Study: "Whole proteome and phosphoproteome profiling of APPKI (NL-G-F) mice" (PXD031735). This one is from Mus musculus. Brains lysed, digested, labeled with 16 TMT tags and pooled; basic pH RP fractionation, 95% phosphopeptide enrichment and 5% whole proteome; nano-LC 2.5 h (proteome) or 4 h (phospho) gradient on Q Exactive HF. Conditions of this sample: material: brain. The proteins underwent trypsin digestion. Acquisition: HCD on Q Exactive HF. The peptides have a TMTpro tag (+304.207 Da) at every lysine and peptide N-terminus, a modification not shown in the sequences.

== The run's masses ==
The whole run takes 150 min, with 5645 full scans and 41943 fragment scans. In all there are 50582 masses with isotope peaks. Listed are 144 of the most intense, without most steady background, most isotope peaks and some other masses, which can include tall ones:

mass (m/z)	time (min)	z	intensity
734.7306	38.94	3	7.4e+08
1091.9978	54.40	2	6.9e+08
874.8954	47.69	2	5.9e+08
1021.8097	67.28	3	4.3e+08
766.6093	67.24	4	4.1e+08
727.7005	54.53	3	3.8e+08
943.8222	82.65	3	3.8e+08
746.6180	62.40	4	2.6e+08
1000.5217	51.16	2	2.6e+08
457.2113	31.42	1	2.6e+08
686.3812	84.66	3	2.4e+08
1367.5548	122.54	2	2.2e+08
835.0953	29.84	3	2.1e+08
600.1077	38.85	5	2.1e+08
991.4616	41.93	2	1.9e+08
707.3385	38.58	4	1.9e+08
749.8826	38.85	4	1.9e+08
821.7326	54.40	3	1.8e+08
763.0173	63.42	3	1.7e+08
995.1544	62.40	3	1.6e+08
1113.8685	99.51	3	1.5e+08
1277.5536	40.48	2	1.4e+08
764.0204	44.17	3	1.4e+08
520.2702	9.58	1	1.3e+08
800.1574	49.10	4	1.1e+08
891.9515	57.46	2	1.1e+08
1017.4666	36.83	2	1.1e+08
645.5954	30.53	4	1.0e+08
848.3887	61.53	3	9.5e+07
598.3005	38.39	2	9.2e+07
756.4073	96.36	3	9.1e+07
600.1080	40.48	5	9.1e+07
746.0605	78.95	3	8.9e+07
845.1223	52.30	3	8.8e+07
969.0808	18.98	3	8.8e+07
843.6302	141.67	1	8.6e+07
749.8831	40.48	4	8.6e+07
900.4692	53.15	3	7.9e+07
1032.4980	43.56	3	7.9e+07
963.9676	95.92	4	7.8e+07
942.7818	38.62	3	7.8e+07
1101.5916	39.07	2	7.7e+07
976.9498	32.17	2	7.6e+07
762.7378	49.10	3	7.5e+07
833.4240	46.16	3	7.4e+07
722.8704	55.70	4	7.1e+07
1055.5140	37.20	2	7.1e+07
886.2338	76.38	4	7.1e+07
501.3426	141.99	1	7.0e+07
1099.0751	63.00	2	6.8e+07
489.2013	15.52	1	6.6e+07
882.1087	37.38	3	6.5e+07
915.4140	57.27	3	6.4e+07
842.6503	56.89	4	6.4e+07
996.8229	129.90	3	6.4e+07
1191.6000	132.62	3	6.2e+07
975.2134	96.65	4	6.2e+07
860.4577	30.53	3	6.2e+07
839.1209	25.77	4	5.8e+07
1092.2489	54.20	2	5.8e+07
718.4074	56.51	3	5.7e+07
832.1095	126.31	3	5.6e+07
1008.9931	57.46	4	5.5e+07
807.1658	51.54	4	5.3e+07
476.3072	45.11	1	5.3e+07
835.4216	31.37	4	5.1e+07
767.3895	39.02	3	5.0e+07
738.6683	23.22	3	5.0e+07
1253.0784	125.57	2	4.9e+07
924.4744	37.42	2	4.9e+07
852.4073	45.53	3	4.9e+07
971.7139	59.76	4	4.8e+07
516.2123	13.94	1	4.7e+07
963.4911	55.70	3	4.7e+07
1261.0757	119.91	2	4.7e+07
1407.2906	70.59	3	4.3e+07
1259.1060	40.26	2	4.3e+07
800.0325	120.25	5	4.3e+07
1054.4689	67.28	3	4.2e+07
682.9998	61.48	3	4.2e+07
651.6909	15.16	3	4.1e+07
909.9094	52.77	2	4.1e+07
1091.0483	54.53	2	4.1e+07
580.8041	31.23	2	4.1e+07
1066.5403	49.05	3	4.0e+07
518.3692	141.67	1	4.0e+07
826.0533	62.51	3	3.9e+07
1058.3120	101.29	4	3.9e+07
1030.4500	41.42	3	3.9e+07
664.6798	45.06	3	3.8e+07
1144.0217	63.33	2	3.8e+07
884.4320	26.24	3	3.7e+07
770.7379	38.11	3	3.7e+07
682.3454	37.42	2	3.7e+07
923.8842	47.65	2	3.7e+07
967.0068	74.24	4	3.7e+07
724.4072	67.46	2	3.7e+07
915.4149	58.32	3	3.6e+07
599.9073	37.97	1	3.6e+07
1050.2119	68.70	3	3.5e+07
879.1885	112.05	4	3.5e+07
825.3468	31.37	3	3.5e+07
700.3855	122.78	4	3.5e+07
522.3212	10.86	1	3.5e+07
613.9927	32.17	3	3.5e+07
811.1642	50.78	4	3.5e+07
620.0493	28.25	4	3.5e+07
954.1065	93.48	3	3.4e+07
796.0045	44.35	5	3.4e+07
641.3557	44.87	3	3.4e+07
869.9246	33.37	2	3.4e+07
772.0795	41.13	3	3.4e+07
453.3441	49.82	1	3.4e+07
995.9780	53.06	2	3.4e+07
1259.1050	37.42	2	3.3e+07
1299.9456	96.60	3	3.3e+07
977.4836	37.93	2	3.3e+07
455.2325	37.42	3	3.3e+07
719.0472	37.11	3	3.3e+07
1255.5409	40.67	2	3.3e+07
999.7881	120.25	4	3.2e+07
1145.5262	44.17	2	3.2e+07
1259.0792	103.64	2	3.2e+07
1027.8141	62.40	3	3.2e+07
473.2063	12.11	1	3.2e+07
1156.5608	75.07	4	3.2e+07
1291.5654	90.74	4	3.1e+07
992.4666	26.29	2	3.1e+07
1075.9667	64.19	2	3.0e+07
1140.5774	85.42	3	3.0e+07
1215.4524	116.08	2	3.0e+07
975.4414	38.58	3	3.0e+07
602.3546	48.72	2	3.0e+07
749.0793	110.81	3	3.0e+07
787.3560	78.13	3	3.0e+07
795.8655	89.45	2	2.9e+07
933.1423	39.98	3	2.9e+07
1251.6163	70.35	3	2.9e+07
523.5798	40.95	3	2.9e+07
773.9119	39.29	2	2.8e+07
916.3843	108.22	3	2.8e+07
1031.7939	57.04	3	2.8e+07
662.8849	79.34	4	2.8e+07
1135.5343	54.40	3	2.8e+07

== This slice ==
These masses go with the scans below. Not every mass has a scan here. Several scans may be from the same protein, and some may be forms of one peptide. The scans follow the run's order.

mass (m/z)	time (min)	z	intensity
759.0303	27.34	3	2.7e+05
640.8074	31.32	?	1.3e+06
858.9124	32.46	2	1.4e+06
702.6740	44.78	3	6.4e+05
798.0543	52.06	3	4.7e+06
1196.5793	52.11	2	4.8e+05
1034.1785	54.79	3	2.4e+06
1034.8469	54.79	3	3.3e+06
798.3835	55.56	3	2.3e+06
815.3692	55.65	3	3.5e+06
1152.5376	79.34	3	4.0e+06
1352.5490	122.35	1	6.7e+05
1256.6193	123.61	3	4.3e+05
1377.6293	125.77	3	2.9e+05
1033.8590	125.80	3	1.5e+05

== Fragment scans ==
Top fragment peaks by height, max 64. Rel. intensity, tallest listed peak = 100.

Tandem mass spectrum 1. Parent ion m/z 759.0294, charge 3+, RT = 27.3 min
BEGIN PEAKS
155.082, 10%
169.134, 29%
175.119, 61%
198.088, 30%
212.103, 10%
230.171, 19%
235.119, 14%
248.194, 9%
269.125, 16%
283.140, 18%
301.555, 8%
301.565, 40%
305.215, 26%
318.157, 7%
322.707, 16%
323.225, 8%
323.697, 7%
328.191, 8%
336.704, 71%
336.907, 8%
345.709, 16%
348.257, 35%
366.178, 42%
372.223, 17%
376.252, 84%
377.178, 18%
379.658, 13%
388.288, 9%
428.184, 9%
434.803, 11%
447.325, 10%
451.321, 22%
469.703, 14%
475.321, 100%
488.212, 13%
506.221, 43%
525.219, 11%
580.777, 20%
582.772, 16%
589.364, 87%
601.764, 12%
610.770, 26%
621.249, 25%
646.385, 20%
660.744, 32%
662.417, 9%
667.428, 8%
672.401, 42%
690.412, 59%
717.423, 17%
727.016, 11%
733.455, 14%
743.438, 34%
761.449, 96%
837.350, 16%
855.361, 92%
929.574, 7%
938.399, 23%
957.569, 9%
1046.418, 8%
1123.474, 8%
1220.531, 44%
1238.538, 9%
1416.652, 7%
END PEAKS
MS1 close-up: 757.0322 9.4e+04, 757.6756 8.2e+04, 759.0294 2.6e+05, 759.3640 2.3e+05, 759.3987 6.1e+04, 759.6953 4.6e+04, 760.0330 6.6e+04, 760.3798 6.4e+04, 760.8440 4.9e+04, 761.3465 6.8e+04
Peak assignments: 175.12: y1 +R | 377.18: y3 +SD | 506.22: y4 +E | 621.25: y5 +D | 379.66: y6^2 +H | 855.36: y7 +P | 428.18: y7^2 | 376.25: b1 +A | 475.32: b2 +V | 589.36: b3 +N | 690.41: b4 +T | 761.45: b5 +A | 957.57: b7 +PV | 488.21: y4-18 | 837.35: y7-18 | 938.40: y8-98 | 469.70: y8-98^2 | 1123.47: y10-98 | 1220.53: y11-98 | 610.77: y11-98^2 | 1416.65: y13-98 | 672.40: b4-18 | 743.44: b5-18 | 348.26: a1 | 447.33: a2 | 662.42: a4 | 733.46: a5 | 929.57: a7 | 155.08: internal PG | 235.12: internal PH | 283.14: internal PGQ | 305.22: intact tag
Possible identities:
- AVNTAPVPGQT(ph)PHDESDR [99%]
From: Isoform 4 of Synaptotagmin-7 (Syt7, Q9R0N7-4) (or a close relative)

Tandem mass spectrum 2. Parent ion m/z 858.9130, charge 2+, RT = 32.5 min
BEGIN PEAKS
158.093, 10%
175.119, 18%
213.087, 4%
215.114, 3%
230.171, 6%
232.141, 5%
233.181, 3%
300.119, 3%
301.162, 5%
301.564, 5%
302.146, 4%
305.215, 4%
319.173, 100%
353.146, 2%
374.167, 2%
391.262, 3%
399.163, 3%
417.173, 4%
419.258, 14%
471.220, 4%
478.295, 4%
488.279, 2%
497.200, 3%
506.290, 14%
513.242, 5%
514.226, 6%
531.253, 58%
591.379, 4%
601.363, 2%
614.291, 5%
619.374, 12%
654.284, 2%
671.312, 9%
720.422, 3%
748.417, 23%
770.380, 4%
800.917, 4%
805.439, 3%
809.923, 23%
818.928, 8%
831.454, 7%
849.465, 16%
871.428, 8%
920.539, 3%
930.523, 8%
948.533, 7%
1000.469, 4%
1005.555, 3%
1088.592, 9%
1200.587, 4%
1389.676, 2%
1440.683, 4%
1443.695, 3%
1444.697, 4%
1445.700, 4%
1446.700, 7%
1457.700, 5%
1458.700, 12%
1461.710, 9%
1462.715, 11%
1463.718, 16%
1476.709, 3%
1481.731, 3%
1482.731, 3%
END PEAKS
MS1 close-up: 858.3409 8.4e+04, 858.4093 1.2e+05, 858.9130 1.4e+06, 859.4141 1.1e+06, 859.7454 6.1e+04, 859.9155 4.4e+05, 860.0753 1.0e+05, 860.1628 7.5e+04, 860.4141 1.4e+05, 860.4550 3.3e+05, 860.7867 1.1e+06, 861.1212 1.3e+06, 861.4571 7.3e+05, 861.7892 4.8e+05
Peak assignments: 175.12: y1 +R | 232.14: y2 +G | 319.17: y3 +S | 531.25: y5 +PD | 419.26: b1 +N | 506.29: b2 +S | 619.37: b3 +L | 748.42: b4 +E | 849.47: b5 +T | 948.53: b6 +V | 1005.56: b7 +G | 158.09: y1-17 | 215.11: y2-17 | 301.16: y3-18 | 302.15: y3-17 | 417.17: y4-17 | 513.24: y5-18 | 514.23: y5-17 | 614.29: y6-98 | 671.31: y7-98 | 770.38: y8-98 | 871.43: y9-98 | 1000.47: y10-98 | 1200.59: y12-98 | 488.28: b2-18 | 601.36: b3-18 | 831.45: b5-18 | 930.52: b6-18 | 1088.59: b8-98 | 391.26: a1 | 478.30: a2 | 591.38: a3 | 720.42: a4 | 920.54: a6 | 809.92: parent-98^2 | 213.09: internal PD | 300.12: internal PDS | 305.22: intact tag
Possible identities:
- NSLETVGT(ph)PDSGR [99%]
From: Isoform 4 of Synaptotagmin-7 (Syt7, Q9R0N7-4) (or a close relative)

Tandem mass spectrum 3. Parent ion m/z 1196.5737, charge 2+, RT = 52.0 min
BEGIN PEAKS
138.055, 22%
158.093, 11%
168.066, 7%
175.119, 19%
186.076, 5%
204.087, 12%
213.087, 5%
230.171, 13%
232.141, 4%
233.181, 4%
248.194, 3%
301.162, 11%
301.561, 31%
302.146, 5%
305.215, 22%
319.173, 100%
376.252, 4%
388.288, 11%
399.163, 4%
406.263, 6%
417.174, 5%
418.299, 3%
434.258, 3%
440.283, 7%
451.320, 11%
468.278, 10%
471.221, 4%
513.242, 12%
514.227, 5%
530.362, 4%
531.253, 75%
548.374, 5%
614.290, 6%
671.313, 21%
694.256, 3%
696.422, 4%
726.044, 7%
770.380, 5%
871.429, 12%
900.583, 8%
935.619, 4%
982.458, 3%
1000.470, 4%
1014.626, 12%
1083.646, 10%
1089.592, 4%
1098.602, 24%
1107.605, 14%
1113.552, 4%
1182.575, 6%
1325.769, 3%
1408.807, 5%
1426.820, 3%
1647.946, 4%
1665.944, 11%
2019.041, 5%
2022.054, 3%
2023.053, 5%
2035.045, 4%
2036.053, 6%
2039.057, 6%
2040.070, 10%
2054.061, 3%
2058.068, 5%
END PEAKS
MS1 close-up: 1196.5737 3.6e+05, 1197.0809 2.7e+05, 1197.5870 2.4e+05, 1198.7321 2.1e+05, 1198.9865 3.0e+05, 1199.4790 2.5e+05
Against scan 2, the neutral mass is about 675.32 Da heavier. Recurring here: scan 2's y1, y2, y3 and y5.
Peak assignments: 175.12: y1 +R | 232.14: y2 +G | 319.17: y3 +S | 531.25: y5 +PD | 468.28: b1 +Y | 900.58: b2 +K | 1014.63: b3 +N | 158.09: y1-17 | 301.16: y3-18 | 302.15: y3-17 | 417.17: y4-17 | 513.24: y5-18 | 514.23: y5-17 | 614.29: y6-98 | 694.26: y6-18 | 671.31: y7-98 | 770.38: y8-98 | 871.43: y9-98 | 1000.47: y10-98 | 1113.55: y11-98 | 1083.65: b4-98 | 1325.77: b6-98 | 1426.82: b7-98 | 440.28: a1 | 213.09: internal PD | 305.22: intact tag
Possible identities:
- YKNS(ph)LETVGT(ph)PDSGR [99%]
From: Isoform 4 of Synaptotagmin-7 (Syt7, Q9R0N7-4) (or a close relative)

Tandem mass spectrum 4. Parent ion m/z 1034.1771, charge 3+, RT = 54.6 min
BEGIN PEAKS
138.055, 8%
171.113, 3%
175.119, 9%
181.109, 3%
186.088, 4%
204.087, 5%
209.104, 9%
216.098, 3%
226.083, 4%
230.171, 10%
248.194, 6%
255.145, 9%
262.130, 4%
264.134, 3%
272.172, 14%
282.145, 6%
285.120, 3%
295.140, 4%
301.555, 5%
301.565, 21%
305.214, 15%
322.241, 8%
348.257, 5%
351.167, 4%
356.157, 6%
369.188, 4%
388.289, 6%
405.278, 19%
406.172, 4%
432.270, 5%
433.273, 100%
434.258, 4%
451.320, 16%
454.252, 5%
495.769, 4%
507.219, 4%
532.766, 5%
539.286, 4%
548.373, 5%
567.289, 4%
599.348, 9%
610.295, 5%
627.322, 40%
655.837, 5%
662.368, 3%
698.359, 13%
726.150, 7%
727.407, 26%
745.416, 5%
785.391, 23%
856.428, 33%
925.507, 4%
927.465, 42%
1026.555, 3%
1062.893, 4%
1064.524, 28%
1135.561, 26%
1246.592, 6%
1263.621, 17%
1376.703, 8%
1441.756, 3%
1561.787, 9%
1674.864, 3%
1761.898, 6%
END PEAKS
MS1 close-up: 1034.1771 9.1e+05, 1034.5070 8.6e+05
Peak assignments: 175.12: y1 +R | 272.17: y2 +P | 627.32: y6 | 698.36: y7 +A | 785.39: y8 +S | 856.43: y9 +A | 927.47: y10 +A | 1064.52: y11 +H | 532.77: y11^2 | 1135.56: y12 +A | 1263.62: y13 +Q | 1376.70: y14 +L | 1561.79: y16 +GQ | 1674.86: y17 +L | 1761.90: y18 +S | 433.27: b1 +Q | 745.42: b4 +PSQ | 255.15: y2-17 | 369.19: y3-17 | 610.30: y6-17 | 1246.59: y13-17 | 599.35: b3-18 | 727.41: b4-18 | 925.51: b6-98 | 1026.56: b7-98 | 1441.76: b11-98 | 405.28: a1 | 171.11: internal LG | 181.11: internal AH-28 | 186.09: internal GQ | 209.10: internal AH | 216.10: internal SQ | 356.16: internal PGSN | 305.21: intact tag
Possible identities:
- QPSQPT(ph)TSQSLGQLQAHAASAPGSNPR [40%]
- QPSQPTTS(ph)QSLGQLQAHAASAPGSNPR [25%]
- QPSQPTT(ph)SQSLGQLQAHAASAPGSNPR [20%]
- QPS(ph)QPTTSQSLGQLQAHAASAPGSNPR [10%]
The site of the modification is ambiguous.
From: Isoform 4 of Synaptotagmin-7 (Syt7, Q9R0N7-4) (or a close relative)

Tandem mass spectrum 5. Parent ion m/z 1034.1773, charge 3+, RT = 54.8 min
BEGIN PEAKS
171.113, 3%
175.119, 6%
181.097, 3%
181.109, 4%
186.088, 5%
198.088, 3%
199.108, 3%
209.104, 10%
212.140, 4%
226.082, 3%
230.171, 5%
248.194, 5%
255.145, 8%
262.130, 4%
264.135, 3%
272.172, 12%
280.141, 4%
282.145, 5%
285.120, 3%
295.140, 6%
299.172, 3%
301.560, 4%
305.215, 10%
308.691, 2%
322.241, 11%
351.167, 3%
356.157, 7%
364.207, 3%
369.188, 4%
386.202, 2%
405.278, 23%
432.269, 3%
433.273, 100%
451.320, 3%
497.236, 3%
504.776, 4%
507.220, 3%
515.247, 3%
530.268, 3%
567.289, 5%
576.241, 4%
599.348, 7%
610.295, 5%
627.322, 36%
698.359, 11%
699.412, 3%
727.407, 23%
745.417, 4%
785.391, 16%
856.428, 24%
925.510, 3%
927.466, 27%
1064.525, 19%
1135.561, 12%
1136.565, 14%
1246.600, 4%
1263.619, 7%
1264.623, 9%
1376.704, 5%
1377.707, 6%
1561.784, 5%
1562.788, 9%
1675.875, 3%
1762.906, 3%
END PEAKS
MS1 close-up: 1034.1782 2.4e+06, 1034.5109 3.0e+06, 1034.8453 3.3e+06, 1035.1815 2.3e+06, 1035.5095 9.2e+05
Peak assignments: 175.12: y1 +R | 272.17: y2 +P | 530.27: y5 +GSN | 627.32: y6 +P | 698.36: y7 +A | 785.39: y8 +S | 856.43: y9 +A | 927.47: y10 +A | 1064.53: y11 +H | 1135.56: y12 +A | 1263.62: y13 +Q | 1376.70: y14 +L | 1561.78: y16 +GQ | 433.27: b1 +Q | 255.15: y2-17 | 369.19: y3-17 | 610.30: y6-17 | 1246.60: y13-17 | 599.35: b3-98 | 727.41: b4-98 | 925.51: b6-98 | 405.28: a1 | 171.11: internal LG | 181.10: internal PT-18 | 181.11: internal AH-28 | 186.09: internal GQ | 199.11: internal PT | 209.10: internal AH | 280.14: internal AHA | 299.17: internal LGQ | 356.16: internal PGSN | 386.20: internal QSLG | 515.25: internal PTTSQ | 305.22: intact tag | 1136.57: y12 isotope | 1264.62: y13 isotope | 1377.71: y14 isotope
Possible identities:
- QPS(ph)QPTTSQSLGQLQAHAASAPGSNPR [30%]
- QPSQPT(ph)TSQSLGQLQAHAASAPGSNPR [20%]
- QPSQPTTS(ph)QSLGQLQAHAASAPGSNPR [15%]
- QPSQPTT(ph)SQSLGQLQAHAASAPGSNPR [15%]
The site of the modification is ambiguous.
From: Isoform 4 of Synaptotagmin-7 (Syt7, Q9R0N7-4) (or a close relative)

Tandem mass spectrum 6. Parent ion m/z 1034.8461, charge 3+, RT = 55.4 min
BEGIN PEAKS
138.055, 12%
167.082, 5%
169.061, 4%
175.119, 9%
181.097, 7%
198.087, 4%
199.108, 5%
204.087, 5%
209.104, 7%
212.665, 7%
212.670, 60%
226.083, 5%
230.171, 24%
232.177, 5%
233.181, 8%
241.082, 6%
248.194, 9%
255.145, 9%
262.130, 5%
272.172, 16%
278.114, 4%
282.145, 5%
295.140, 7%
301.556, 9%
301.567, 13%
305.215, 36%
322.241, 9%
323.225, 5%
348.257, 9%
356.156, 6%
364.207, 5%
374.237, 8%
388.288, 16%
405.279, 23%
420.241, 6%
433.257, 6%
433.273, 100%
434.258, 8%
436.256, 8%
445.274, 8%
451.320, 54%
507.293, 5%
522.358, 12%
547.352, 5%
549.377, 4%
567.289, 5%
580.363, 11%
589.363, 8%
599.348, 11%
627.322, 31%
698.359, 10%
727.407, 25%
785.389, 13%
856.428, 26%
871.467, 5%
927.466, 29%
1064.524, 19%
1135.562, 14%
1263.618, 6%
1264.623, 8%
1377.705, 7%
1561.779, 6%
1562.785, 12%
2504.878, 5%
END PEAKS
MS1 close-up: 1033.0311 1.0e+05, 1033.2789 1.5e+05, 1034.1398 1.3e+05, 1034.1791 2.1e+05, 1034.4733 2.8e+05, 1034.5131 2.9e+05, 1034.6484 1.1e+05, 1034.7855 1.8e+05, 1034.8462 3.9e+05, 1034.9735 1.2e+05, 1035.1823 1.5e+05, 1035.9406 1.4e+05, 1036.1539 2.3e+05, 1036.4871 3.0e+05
Peak assignments: 175.12: y1 +R | 272.17: y2 +P | 627.32: y6 | 698.36: y7 +A | 785.39: y8 +S | 856.43: y9 +A | 927.47: y10 +A | 1064.52: y11 +H | 1135.56: y12 +A | 1263.62: y13 +Q | 1561.78: y16 +GQL | 433.27: b1 +Q | 255.15: y2-17 | 599.35: b3-98 | 727.41: b4-98 | 405.28: a1 | 181.10: internal PT-18 | 199.11: internal PT | 209.10: internal AH | 356.16: internal PGSN | 305.22: intact tag | 1264.62: y13 isotope | 1562.79: y16 isotope
Possible identities:
- QPS(ph)QPTTSQSLGQLQAHAASAPGSNPR selected as M+2 [90%]
From: Isoform 4 of Synaptotagmin-7 (Syt7, Q9R0N7-4) (or a close relative)

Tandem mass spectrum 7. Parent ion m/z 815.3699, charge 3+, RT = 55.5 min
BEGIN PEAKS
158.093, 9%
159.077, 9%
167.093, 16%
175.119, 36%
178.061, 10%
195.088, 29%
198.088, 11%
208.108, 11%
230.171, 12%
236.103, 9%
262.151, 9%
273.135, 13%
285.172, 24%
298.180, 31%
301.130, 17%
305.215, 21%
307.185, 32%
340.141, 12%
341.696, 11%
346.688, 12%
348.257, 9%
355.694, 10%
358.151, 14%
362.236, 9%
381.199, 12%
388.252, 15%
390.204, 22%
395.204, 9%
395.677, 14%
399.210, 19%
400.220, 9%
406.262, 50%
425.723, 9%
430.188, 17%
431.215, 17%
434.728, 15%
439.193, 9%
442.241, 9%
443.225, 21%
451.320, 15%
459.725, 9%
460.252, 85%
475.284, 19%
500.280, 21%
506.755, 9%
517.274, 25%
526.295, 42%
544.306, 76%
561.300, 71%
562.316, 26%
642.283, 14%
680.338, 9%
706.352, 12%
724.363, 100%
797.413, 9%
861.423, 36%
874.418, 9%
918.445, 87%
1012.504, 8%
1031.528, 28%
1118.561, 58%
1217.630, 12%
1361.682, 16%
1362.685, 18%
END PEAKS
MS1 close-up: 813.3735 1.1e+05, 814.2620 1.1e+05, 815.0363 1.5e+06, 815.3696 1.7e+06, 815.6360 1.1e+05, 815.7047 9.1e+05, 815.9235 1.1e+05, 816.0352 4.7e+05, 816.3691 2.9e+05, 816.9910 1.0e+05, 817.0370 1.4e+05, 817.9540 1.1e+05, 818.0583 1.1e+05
Peak assignments: nothing assigned
Possible identities: no confident match

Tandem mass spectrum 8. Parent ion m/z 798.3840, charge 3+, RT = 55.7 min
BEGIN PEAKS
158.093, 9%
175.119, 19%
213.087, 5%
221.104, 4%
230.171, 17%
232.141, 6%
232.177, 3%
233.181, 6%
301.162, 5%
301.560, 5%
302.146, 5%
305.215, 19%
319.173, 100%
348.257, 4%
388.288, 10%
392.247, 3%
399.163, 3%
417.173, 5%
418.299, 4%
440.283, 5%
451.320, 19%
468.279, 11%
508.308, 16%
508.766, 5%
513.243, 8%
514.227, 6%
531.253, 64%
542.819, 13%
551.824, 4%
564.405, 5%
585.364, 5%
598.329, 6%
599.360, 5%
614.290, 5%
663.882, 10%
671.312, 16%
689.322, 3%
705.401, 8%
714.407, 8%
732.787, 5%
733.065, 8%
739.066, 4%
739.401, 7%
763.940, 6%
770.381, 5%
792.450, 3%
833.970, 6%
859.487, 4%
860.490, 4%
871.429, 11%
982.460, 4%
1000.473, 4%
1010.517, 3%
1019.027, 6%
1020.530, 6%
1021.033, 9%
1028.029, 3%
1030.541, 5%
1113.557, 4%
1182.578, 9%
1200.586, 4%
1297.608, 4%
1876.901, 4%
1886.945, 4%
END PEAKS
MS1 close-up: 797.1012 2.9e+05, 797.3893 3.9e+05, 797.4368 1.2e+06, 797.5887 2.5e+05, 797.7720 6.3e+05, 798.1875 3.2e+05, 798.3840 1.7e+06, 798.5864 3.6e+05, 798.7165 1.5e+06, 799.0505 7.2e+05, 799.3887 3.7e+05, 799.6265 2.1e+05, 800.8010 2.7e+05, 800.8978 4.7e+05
Relative to scan 3, the neutral mass is about 1.00 Da heavier. The peaks in common include that scan's b1, y1, y2, y3 and y5.
Peak assignments: 175.12: y1 +R | 232.14: y2 +G | 319.17: y3 +S | 531.25: y5 +PD | 689.32: y7 +GT | 468.28: b1 +Y | 508.31: b3^2 +KN(deam) | 158.09: y1-17 | 301.16: y3-18 | 302.15: y3-17 | 417.17: y4-17 | 513.24: y5-18 | 514.23: y5-17 | 614.29: y6-18 | 671.31: y7-18 | 770.38: y8-18 | 871.43: y9-98 | 1000.47: y10-98 | 1113.56: y11-98 | 542.82: b4-98^2 | 599.36: b5-98^2 | 663.88: b6-98^2 | 440.28: a1 | 213.09: internal PD | 305.22: intact tag
Possible identities:
- YKN(deam)S(ph)LET(ph)VGTPDSGR [90%]
From: Isoform 4 of Synaptotagmin-7 (Syt7, Q9R0N7-4) (or a close relative)

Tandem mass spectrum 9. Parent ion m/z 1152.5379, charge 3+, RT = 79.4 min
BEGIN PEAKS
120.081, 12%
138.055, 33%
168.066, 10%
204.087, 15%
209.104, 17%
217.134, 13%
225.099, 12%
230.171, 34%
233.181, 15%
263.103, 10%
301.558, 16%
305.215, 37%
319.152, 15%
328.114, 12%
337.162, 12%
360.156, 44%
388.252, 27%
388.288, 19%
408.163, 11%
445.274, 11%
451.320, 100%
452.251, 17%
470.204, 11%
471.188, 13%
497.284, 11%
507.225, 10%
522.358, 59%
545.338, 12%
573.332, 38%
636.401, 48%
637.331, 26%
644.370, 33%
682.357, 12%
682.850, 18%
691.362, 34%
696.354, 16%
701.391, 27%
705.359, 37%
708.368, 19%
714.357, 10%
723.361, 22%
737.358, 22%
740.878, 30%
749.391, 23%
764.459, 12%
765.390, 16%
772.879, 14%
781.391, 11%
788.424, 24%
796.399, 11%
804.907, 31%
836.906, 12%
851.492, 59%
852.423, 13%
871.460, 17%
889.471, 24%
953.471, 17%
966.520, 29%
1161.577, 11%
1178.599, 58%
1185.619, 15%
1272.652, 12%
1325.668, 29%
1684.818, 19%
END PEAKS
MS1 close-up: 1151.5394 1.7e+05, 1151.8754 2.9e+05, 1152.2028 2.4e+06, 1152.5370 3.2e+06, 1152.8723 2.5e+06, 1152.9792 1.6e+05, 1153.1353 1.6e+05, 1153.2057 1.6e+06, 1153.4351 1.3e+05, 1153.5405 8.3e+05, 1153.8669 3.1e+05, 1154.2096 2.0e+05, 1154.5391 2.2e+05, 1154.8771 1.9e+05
Peak assignments: nothing assigned
Possible identities: unidentified

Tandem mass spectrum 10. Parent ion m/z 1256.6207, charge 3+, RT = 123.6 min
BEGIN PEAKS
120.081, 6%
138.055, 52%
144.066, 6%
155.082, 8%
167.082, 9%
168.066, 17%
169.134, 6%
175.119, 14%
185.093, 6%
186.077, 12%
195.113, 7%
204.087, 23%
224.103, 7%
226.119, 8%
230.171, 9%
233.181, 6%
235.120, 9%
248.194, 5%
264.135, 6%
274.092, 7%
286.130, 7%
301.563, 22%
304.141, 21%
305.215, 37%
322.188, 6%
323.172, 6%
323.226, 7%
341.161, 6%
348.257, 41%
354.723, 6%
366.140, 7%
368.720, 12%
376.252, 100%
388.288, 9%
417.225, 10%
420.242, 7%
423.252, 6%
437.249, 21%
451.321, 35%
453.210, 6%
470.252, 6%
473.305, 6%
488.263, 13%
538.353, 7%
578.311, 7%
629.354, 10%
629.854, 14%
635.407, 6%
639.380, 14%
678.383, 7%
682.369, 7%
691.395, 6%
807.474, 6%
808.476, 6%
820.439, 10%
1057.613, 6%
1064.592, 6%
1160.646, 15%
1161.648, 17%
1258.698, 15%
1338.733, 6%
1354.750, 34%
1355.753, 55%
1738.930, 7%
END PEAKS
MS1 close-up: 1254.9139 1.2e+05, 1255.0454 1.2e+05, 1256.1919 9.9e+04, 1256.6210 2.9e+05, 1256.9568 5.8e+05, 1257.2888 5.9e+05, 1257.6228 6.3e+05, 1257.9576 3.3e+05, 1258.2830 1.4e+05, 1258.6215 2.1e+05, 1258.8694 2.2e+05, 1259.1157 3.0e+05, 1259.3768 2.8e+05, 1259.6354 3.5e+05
Peak assignments: 175.12: y1 +R | 322.19: y2 +F | 807.47: y7 | 1160.65: y11 | 629.35: y12^2 +P | 1354.75: y13 +P | 376.25: b1 +A | 473.31: b2 +P | 639.38: b4-98 | 437.25: b6-98^2 | 1057.61: b8-98 | 348.26: a1 | 226.12: internal PGA | 323.17: internal QPP | 341.16: internal PWG | 120.08: imm(F) | 305.22: intact tag | 629.85: y12^2 isotope | 808.48: y7 isotope | 1161.65: y11 isotope | 1355.75: y13 isotope
Possible identities:
- APPS(ph)PHIAPS(ph)PWGPSSPTGQPPPGAQSSVVIFR [45%]
- APPS(ph)PHIAPSPWGPSS(ph)PTGQPPPGAQSSVVIFR [25%]
- APPS(ph)PHIAPSPWGPS(ph)SPTGQPPPGAQSSVVIFR [10%]
- APPS(ph)PHIAPSPWGPSSPT(ph)GQPPPGAQSSVVIFR [5%]
The site of the modification is ambiguous.
From: PH and SEC7 domain-containing protein 1 (Psd, Q5DTT2)

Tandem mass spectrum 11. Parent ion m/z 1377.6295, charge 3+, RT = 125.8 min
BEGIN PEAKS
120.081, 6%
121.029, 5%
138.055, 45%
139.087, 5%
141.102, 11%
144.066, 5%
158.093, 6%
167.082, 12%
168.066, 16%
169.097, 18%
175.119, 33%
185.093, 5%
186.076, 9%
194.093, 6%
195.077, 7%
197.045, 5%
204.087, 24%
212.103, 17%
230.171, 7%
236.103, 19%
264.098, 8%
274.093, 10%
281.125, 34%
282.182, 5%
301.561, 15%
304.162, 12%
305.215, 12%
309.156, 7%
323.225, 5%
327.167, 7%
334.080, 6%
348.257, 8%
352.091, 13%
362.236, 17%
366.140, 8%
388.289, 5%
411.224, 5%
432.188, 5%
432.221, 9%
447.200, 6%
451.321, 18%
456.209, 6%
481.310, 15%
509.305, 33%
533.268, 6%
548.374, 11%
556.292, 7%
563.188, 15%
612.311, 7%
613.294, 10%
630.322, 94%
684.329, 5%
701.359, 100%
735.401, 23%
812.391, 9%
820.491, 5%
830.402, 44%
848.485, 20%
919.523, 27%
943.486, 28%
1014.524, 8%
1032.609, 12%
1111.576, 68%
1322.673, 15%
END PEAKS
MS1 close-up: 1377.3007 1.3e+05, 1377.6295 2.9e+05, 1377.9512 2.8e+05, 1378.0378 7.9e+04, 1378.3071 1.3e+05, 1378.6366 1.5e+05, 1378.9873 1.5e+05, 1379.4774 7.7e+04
Peak assignments: 175.12: y1 +R | 304.16: y2 +E | 432.22: y3 +Q | 533.27: y4 +T | 630.32: y5 +P | 701.36: y6 +A | 830.40: y7 +E | 943.49: y8 +L | 1014.52: y9 +A | 1111.58: y10 +P | 556.29: y10^2 | 1322.67: y12 +PN | 362.24: b1 +G | 509.31: b2 +F | 735.40: b4 +PE | 848.49: b5 +L | 919.52: b6 +A | 1032.61: b7 +L | 158.09: y1-17 | 612.31: y5-18 | 613.29: y5-17 | 684.33: y6-17 | 812.39: y7-18 | 481.31: a2 | 820.49: a5 | 141.10: internal AP-28 | 167.08: internal PS-18 | 169.10: internal AP | 185.09: internal PS | 212.10: internal PN | 282.18: internal PAL | 309.16: internal PNP | 327.17: internal PTQ | 334.08: internal PSS(ph)-18 | 352.09: internal PSS(ph) | 411.22: internal PELA | 456.21: internal PTQE | 563.19: internal PSS(ph)PN | 120.08: imm(F) | 305.22: intact tag
Possible identities:
- GFPELALGT(ph)QDAGSEGAADDVAPSS(ph)PNPALEAPTQER selected as M+1 [35%]
- GFPELALGTQDAGSEGAADDVAPS(ph)S(ph)PNPALEAPTQER selected as M+1 [15%]
- GFPELALGTQDAGS(ph)EGAADDVAPSS(ph)PNPALEAPTQER selected as M+1 [15%]
- GFPELALGT(ph)QDAGSEGAADDVAPS(ph)SPNPALEAPTQER selected as M+1 [10%]
The site of the modification is ambiguous.
From: 1-phosphatidylinositol 4,5-bisphosphate phosphodiesterase eta-2 (Plch2, A2AP18), if the peptide is right

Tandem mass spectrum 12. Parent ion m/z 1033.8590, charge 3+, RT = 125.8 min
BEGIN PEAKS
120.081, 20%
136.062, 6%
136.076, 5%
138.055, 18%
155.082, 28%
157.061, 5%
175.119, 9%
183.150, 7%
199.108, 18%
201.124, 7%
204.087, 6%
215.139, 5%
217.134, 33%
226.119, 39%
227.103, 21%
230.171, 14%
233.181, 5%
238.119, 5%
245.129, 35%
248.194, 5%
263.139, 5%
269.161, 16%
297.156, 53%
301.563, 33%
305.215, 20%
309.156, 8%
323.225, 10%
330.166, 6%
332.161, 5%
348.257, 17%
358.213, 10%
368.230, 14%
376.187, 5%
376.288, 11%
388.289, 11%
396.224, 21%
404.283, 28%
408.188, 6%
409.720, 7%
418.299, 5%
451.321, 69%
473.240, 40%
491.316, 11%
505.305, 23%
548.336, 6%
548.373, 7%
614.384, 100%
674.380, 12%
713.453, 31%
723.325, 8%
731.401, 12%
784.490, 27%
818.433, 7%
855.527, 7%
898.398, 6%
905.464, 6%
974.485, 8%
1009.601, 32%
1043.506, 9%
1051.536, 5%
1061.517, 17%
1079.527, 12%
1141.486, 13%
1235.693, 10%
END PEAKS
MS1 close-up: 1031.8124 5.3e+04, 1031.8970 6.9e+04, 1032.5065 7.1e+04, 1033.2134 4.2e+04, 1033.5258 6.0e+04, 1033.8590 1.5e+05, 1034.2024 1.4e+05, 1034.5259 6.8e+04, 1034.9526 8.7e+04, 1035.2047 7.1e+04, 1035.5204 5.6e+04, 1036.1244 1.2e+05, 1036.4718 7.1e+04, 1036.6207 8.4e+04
Peak assignments: 451.32: y1 +K | 614.38: y2 +Y | 713.45: y3 +V | 784.49: y4 +A | 855.53: y5 +A | 1009.60: y7 +PG | 505.31: y7^2 | 1235.69: y9 +PE | 404.28: b1 +V | 491.32: b2 +S | 548.34: b3 +G | 674.38: b5-98 | 731.40: b6-98 | 818.43: b7-98 | 898.40: b7-18 | 905.46: b8-98 | 1079.53: b10-98 | 376.29: a1 | 155.08: internal PG | 199.11: internal TP | 215.14: internal LT | 217.13: internal PF-28 | 226.12: internal PGA | 227.10: internal PE | 245.13: internal PF | 263.14: internal VY | 297.16: internal PGAA | 330.17: internal DLT | 332.16: internal SPF | 358.21: internal PFL | 376.19: internal FLD | 396.22: internal PGAAV | 473.24: internal PFLD | 120.08: imm(F) | 136.08: imm(Y) | 305.22: intact tag
Possible identities:
- VSGGS(ph)GSSSSPFLDLTPEPGAAVYK selected as M+1 [90%]
From: PH and SEC7 domain-containing protein 1 (Psd, Q5DTT2)

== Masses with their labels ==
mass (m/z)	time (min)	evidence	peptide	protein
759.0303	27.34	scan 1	AVNTAPVPGQT(ph)PHDESDR	Syt7 (or a close relative)
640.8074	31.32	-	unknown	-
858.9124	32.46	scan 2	NSLETVGT(ph)PDSGR	Syt7 (or a close relative)
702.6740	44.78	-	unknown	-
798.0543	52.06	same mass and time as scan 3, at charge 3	YKNS(ph)LETVGT(ph)PDSGR	Syt7 (or a close relative)
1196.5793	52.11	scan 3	YKNS(ph)LETVGT(ph)PDSGR	Syt7 (or a close relative)
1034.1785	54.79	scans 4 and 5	QPSQPT(ph)TSQSLGQLQAHAASAPGSNPR (site uncertain)	Syt7 (or a close relative)
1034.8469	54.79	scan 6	QPS(ph)QPTTSQSLGQLQAHAASAPGSNPR selected as M+2	Syt7 (or a close relative)
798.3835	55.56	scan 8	YKN(deam)S(ph)LET(ph)VGTPDSGR	Syt7 (or a close relative)
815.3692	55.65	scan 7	unknown	-
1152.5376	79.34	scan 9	unknown	-
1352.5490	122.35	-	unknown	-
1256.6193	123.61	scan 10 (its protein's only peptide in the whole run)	APPS(ph)PHIAPS(ph)PWGPSSPTGQPPPGAQSSVVIFR (site uncertain)	Psd (rests on one peptide)
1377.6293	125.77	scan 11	GFPELALGT(ph)QDAGSEGAADDVAPSS(ph)PNPALEAPTQER selected as M+1 (only a guess)	Plch2, if the peptide is right
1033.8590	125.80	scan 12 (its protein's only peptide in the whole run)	VSGGS(ph)GSSSSPFLDLTPEPGAAVYK selected as M+1	Psd (rests on one peptide)

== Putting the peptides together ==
- Scans 1, 2, 3, 4, 5, 6 and 8: 4 peptides of Isoform 4 of Synaptotagmin-7 (Syt7, Q9R0N7-4). These scans cover residues 49-63, 120-146 and 243-260 of its 567 residues. Each could also come from a close relative.
- Scans 10 and 12: 2 peptides of PH and SEC7 domain-containing protein 1 (Psd, Q5DTT2). These scans cover residues 72-104 and 735-759 of its 1024 residues.